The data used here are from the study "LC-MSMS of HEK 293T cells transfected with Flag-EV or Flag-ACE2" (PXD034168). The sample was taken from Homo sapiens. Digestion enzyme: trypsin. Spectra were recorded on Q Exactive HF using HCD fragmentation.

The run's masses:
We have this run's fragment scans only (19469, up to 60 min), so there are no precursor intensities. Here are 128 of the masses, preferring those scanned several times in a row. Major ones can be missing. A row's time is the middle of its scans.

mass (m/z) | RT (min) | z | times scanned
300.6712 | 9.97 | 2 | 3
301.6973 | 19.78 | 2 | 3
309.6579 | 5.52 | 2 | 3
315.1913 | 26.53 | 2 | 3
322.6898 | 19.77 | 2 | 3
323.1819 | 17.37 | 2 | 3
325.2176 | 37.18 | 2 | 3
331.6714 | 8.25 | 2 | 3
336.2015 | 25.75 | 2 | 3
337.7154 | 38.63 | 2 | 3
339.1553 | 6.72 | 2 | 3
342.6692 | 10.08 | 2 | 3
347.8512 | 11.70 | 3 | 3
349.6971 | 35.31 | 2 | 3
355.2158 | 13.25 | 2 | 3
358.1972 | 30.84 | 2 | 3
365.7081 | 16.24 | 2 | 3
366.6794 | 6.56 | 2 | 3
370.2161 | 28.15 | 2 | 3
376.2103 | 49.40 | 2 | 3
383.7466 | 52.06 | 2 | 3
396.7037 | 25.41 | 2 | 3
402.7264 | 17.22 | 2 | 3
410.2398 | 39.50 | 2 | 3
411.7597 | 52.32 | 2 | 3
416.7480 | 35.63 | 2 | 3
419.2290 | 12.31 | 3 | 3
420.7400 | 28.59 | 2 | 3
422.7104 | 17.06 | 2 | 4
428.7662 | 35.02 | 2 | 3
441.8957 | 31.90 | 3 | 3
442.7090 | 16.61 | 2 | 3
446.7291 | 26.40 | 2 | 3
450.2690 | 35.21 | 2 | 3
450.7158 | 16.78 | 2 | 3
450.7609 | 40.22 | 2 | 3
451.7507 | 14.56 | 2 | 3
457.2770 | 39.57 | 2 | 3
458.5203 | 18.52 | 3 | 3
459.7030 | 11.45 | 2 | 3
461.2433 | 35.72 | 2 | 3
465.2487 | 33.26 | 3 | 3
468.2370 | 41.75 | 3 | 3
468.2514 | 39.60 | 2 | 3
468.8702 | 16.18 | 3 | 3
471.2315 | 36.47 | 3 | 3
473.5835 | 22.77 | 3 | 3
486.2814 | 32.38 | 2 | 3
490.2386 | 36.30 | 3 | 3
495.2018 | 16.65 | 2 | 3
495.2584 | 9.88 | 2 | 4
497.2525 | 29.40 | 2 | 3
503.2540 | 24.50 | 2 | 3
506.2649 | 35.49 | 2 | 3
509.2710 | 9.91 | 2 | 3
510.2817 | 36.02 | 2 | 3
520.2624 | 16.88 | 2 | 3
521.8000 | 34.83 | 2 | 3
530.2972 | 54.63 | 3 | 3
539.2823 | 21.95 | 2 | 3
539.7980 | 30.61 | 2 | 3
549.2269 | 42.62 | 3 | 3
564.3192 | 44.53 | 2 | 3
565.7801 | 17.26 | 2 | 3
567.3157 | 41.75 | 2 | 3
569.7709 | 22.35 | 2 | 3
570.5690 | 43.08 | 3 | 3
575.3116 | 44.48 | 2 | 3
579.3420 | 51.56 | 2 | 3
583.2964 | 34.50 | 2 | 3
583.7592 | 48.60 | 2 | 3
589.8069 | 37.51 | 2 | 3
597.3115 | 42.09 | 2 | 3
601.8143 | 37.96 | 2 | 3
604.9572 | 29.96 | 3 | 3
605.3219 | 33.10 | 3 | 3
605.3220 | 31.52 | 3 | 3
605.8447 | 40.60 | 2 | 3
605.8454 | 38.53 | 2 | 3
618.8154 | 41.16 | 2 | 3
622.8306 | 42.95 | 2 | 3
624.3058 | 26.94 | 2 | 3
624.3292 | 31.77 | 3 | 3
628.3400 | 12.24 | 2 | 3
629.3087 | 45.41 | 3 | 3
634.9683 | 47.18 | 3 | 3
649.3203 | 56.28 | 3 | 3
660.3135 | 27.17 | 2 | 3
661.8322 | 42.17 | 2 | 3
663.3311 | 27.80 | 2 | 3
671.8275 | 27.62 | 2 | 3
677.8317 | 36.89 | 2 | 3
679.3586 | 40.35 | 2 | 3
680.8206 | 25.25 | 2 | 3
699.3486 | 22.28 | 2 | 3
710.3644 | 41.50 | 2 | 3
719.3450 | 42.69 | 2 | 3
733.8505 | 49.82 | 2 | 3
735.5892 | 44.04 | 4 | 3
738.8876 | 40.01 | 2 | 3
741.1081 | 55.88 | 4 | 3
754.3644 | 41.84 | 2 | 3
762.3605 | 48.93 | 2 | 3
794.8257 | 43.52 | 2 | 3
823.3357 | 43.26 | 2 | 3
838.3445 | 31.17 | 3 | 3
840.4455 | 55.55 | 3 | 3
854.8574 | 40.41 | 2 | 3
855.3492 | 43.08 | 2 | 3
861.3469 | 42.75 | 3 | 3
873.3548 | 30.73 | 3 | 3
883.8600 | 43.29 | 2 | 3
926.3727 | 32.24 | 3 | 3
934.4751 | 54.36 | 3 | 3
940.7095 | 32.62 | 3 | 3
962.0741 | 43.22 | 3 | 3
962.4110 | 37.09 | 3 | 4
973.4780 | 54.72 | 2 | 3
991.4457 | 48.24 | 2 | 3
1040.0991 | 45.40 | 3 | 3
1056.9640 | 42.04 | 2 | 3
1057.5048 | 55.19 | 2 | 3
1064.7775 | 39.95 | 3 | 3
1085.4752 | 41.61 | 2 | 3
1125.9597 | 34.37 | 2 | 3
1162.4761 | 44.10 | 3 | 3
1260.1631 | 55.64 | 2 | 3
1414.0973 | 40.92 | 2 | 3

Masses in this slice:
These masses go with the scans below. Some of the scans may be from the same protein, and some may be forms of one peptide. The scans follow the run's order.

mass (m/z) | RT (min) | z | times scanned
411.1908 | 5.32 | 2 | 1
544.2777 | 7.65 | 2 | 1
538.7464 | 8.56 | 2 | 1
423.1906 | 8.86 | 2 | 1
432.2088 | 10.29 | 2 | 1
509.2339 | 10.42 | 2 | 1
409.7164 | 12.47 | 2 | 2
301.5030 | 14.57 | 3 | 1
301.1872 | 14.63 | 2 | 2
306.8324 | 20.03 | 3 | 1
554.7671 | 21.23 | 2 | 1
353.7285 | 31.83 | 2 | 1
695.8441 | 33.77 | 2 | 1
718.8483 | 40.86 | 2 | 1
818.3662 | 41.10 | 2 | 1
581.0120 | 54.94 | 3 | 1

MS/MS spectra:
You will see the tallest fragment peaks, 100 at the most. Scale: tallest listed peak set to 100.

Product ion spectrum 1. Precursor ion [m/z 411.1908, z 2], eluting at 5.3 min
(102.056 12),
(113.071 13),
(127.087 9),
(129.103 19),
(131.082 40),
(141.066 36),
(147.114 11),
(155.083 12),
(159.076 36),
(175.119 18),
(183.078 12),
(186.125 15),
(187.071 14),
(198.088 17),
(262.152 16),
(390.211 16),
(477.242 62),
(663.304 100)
Peak assignments: 102.056 (immonium E), 131.082 (a2), 141.066 (b2-H2O), 159.076 (b2), 175.119 (y1), 187.071 (int. GE), 198.088 (b3-H2O), 262.152 (y2), 390.211 (y3), 477.242 (y4), 663.304 (y6)
Proposed peptide: GTGESQSR (prob. 99%)

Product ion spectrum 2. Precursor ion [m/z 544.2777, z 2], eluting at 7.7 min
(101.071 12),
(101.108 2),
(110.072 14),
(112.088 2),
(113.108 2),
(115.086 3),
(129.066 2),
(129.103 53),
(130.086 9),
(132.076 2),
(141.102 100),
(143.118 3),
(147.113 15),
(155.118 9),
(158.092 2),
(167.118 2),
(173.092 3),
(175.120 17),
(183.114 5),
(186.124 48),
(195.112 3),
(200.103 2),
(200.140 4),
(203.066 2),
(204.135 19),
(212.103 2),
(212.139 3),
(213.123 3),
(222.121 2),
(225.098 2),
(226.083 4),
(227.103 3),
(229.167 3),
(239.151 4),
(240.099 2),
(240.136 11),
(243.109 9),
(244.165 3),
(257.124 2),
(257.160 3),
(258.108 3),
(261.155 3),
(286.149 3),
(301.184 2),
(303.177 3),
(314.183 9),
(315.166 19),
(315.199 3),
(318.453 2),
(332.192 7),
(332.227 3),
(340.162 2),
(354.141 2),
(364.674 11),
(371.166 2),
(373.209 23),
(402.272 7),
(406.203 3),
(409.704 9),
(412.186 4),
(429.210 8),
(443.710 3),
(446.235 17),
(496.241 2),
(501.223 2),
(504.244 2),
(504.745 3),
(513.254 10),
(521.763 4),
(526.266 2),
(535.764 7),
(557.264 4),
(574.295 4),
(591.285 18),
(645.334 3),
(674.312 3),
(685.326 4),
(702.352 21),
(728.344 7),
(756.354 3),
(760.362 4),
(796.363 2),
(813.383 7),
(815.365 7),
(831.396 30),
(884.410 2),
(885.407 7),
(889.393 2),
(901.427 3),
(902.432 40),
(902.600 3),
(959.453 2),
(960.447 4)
Peak assignments: 101.071 (immonium Q), 101.108 (immonium K), 129.103 (y1-H2O), 130.086 (y1-NH3), 147.113 (y1), 186.124 (b1), 204.135 (y2), 229.167 (a2), 239.151 (b2-H2O), 240.099 (int. AEG-H2O), 240.136 (b2-NH3), 257.124 (int. GAQ), 257.160 (b2), 258.108 (int. AEG), 314.183 (y3-H2O), 315.166 (y3-NH3), 332.192 (y3), 371.166 (int. QNQ), 429.210 (y4-NH3), 446.235 (y4), 535.764 (p-NH3++), 557.264 (y5-NH3), 574.295 (y5), 645.334 (y6), 685.326 (y7-NH3), 702.352 (y7), 756.354 (b7), 813.383 (y8-H2O), 831.396 (y8), 884.410 (b8), 885.407 (y9-NH3), 902.432 (y9)
Proposed peptide: (cam)-KAEGAQNQGK (prob. 70%) or K(cam)AEGAQNQGK (prob. 15%)

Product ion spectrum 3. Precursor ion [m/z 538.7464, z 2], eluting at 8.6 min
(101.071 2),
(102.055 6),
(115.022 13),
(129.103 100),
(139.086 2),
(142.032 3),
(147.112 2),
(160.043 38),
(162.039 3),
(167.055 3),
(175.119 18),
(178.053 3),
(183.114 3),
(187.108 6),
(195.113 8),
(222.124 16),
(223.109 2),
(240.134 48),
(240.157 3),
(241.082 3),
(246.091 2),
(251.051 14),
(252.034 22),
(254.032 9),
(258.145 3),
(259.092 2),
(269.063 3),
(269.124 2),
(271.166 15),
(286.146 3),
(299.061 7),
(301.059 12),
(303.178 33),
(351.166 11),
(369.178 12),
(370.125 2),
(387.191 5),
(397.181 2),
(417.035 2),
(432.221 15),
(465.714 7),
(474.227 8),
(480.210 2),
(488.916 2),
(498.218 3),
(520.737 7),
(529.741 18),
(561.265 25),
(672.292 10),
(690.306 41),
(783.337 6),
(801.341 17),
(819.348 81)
Peak assignments: 101.071 (immonium Q), 102.055 (a1), 175.119 (y1), 240.134 (b2-H2O), 241.082 (int. EE-H2O), 258.145 (b2), 259.092 (int. EE), 303.178 (y2), 369.178 (b3-H2O), 387.191 (b3), 432.221 (y3), 465.714 (y7-NH3++), 474.227 (y7++), 498.218 (b4-H2O), 529.741 (p-H2O++), 561.265 (y4), 672.292 (y5-H2O), 690.306 (y5), 801.341 (y6-H2O), 819.348 (y6)
Proposed peptide: EKEEEEQR (prob. 99%)

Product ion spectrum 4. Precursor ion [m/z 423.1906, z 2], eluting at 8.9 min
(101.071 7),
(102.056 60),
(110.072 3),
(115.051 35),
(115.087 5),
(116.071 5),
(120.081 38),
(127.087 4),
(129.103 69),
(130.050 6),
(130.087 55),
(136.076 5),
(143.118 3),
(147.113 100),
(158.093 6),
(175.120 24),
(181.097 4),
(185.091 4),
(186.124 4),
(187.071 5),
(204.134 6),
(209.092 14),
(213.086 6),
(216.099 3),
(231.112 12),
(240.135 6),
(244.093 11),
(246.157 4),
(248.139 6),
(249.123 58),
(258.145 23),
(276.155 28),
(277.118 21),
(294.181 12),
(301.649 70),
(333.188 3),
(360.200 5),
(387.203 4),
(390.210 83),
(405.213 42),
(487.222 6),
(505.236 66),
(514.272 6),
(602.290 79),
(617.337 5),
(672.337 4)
Peak assignments: 102.056 (immonium E), 115.051 (b2), 158.093 (y1-NH3), 175.120 (y1), 216.099 (a3), 244.093 (b3), 246.157 (y2), 301.649 (y6++), 333.188 (y3), 390.210 (y4), 487.222 (y5-H2O), 505.236 (y5), 602.290 (y6)
Proposed peptide: GGEPDGSAR (prob. 99%)

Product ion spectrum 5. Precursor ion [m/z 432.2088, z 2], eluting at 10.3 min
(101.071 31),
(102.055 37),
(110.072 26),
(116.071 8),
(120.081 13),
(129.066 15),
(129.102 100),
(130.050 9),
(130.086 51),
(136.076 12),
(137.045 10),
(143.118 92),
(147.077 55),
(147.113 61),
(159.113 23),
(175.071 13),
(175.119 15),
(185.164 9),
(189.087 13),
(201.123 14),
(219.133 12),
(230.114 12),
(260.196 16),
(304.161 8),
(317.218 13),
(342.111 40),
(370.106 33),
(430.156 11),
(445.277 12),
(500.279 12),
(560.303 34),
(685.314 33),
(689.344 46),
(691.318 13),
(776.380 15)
Peak assignments: 101.071 (immonium Q), 102.055 (immonium E), 129.102 (y1-H2O), 130.086 (y1-NH3), 147.077 (a2), 147.113 (y1), 175.071 (b2), 260.196 (y2), 317.218 (y3), 430.156 (int. EDQG), 445.277 (y4), 560.303 (y5), 689.344 (y6), 776.380 (y7)
Proposed peptide: SSEDQGIK (prob. 99%)

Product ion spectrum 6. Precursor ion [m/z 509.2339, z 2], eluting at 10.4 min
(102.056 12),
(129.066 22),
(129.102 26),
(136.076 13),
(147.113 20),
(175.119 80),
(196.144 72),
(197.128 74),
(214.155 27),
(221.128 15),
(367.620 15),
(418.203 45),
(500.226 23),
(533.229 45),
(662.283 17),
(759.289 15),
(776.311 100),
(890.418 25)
Peak assignments: 102.056 (immonium E), 175.119 (y1), 214.155 (a2), 418.203 (y3), 500.226 (p-H2O++), 533.229 (y4), 662.283 (y5), 759.289 (y6-NH3), 776.311 (y6)
Proposed peptide: QINEDNER (prob. 99%)

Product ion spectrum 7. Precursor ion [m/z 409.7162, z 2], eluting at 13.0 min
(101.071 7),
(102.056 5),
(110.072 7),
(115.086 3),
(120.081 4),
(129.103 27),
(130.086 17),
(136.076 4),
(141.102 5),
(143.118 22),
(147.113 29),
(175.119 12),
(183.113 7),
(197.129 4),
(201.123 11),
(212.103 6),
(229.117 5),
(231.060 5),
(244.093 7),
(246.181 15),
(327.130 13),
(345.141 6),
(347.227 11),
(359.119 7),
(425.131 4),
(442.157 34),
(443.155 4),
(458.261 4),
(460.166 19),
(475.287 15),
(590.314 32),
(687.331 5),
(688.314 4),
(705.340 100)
Peak assignments: 101.071 (immonium Q), 129.103 (y1-H2O), 130.086 (y1-NH3), 147.113 (y1), 201.123 (a2), 229.117 (b2), 231.060 (int. DD), 244.093 (int. DQ), 246.181 (y2), 327.130 (int. DQT-H2O), 345.141 (int. DQT), 347.227 (y3), 359.119 (int. DDQ), 458.261 (y4-NH3), 460.166 (int. DDQT), 475.287 (y4), 590.314 (y5), 687.331 (y6-H2O), 688.314 (y6-NH3), 705.340 (y6)
Proposed peptide: IDDQTVK (prob. 99%)

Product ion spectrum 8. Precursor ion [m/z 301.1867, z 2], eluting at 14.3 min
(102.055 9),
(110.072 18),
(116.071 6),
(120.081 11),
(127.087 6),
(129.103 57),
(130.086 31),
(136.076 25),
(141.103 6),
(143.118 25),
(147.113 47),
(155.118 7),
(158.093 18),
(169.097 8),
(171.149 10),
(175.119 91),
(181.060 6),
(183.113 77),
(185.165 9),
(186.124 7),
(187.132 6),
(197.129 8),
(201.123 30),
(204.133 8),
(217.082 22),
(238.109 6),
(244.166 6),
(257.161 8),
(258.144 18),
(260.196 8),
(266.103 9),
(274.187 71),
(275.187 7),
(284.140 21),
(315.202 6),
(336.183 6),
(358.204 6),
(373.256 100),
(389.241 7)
Peak assignments: none
Proposed peptide: no reliable match

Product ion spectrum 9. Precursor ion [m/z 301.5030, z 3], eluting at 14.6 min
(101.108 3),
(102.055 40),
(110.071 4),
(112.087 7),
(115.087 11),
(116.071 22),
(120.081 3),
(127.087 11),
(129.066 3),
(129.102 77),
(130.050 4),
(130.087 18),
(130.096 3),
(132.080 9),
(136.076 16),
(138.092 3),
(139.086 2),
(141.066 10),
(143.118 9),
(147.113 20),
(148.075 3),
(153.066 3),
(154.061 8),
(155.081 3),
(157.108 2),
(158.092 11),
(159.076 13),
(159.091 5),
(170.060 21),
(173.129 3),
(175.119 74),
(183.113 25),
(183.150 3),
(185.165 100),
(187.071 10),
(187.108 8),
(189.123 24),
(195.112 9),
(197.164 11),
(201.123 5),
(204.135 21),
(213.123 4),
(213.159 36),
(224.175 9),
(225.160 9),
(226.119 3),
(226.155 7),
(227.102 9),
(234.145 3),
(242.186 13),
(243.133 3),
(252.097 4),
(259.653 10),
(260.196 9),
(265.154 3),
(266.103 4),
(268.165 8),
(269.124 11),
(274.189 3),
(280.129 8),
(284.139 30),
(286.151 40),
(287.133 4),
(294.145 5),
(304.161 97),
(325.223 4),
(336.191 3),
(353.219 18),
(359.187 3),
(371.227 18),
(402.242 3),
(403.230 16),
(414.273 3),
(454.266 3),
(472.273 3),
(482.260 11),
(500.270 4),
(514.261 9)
Peak assignments: 101.108 (a1), 102.055 (immonium E), 112.087 (immonium R-NH3), 157.108 (y1-H2O), 158.092 (y1-NH3), 175.119 (y1), 224.175 (b2-H2O), 225.160 (b2-NH3), 242.186 (b2), 286.151 (y2-H2O), 287.133 (y2-NH3), 304.161 (y2), 353.219 (b3-H2O), 371.227 (b3), 403.230 (y3), 472.273 (a4), 482.260 (b4-H2O), 500.270 (b4), 514.261 (y4-H2O)
Proposed peptide: KLEEVER (prob. 95%)

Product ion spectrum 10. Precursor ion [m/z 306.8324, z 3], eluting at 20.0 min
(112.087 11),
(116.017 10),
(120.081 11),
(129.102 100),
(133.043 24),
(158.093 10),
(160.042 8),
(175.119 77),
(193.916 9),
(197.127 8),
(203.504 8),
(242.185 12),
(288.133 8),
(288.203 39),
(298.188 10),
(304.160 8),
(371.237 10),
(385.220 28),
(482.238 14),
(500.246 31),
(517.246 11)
Peak assignments: 112.087 (immonium R-NH3), 133.043 (immonium C(cam)), 158.093 (y1-NH3), 175.119 (y1), 242.185 (b2), 288.203 (y2), 385.220 (y3-NH3), 500.246 (y4-NH3), 517.246 (b4)
Proposed peptide: KLC(cam)DNLR (prob. 98%)

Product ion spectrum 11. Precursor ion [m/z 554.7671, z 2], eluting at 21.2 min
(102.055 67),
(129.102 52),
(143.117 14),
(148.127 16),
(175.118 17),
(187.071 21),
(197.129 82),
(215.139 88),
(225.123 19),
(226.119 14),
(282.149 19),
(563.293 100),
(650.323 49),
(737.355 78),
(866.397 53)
Peak assignments: 102.055 (a1), 175.118 (y1), 215.139 (a2), 225.123 (b2-H2O), 226.119 (int. PQ), 282.149 (y4++), 563.293 (y4), 650.323 (y5), 737.355 (y6), 866.397 (y7)
Proposed peptide: EIESSPQYR (prob. 95%)

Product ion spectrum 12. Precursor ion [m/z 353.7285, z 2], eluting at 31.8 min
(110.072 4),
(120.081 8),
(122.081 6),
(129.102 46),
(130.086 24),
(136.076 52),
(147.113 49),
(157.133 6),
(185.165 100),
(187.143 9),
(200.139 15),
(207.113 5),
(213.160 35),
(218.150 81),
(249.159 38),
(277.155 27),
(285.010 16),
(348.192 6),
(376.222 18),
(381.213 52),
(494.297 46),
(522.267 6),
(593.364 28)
Peak assignments: none
Proposed peptide: no reliable match

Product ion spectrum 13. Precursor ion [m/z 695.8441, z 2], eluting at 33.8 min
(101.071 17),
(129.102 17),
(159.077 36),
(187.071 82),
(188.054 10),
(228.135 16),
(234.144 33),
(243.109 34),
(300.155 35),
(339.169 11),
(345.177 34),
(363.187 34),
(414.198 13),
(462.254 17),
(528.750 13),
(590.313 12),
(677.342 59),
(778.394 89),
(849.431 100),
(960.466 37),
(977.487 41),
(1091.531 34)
Peak assignments: 101.071 (immonium Q), 129.102 (y1-H2O), 159.077 (a2), 187.071 (b2), 228.135 (int. LN), 234.144 (y2), 243.109 (int. NQ), 300.155 (b3), 345.177 (y3-H2O), 363.187 (y3), 414.198 (b4), 462.254 (y4), 590.313 (y5), 677.342 (y6), 778.394 (y7), 849.431 (y8), 960.466 (y9-NH3), 977.487 (y9), 1091.531 (y10)
Proposed peptide: DALNQATSQVESK (prob. 99%)

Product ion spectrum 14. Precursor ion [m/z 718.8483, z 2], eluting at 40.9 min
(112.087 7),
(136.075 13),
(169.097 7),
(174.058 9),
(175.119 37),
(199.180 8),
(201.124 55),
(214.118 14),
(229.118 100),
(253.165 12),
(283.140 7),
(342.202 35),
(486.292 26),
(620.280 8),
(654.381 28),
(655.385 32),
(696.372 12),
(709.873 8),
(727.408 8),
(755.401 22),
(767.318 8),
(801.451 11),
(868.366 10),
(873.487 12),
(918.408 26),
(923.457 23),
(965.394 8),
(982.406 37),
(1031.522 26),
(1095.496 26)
Peak assignments: 201.124 (a2), 229.118 (b2), 342.202 (b3), 620.280 (y5), 767.318 (y6), 868.366 (y7), 918.408 (y8-CH4SO), 965.394 (y8-NH3), 982.406 (y8), 1095.496 (y9)
Proposed peptide: DLLLNTM(ox)SQEEK (prob. 90%)

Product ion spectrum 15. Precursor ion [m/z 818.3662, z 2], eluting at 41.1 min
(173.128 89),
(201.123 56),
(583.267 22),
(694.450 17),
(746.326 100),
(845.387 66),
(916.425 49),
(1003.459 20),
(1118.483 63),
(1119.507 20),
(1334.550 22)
Peak assignments: 173.128 (a2), 201.123 (b2), 583.267 (y4), 746.326 (y5), 845.387 (y6), 916.425 (y7), 1003.459 (y8), 1118.483 (y9), 1334.550 (y11)
Proposed peptide: SLTSEDSAVYYC(cam)AR(me) (prob. 85%)

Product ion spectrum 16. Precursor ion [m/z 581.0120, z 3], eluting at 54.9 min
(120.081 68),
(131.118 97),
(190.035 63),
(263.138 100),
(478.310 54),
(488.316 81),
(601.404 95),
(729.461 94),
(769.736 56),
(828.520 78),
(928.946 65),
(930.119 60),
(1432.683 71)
Peak assignments: 488.316 (y4), 601.404 (y5), 729.461 (y6), 828.520 (y7)
Proposed peptide: LNTEVASVVVQLLSIR (prob. 90%)

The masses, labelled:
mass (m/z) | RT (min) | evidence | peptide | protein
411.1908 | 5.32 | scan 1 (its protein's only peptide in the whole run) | GTGESQSR | TNRC6A (rests on one peptide)
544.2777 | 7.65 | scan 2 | (cam)-KAEGAQNQGK (site uncertain) | RRBP1
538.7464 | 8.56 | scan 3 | EKEEEEQR | EIF3A
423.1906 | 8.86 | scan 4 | GGEPDGSAR | LARP1
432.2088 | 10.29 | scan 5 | SSEDQGIK | DIDO1
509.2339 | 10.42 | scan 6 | QINEDNER | DHX38
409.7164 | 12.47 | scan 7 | IDDQTVK | USP10
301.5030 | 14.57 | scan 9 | KLEEVER | EIF3A (or a close relative)
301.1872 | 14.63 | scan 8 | unknown | -
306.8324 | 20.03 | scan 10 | KLC(cam)DNLR | EIF3A
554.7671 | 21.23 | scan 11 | EIESSPQYR | ATXN2L
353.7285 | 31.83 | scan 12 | unknown | -
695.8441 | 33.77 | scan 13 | DALNQATSQVESK | RRBP1
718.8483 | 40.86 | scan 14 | DLLLNTM(ox)SQEEK | PRKDC
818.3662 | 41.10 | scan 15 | SLTSEDSAVYYC(cam)AR(me) | -
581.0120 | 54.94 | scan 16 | LNTEVASVVVQLLSIR | IRS4

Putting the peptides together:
- Scans 2 and 13: 2 peptides of Ribosome-binding protein 1 (RRBP1, Q9P2E9). These scans cover residues 261-270 and 807-819 of its 1410 residues.
- Scans 3, 9 and 10: 3 peptides of Eukaryotic translation initiation factor 3 subunit A (EIF3A, Q14152). These scans cover residues 196-202, 809-816 and 850-856 of its 1382 residues. 1 of the peptides could also come from a close relative.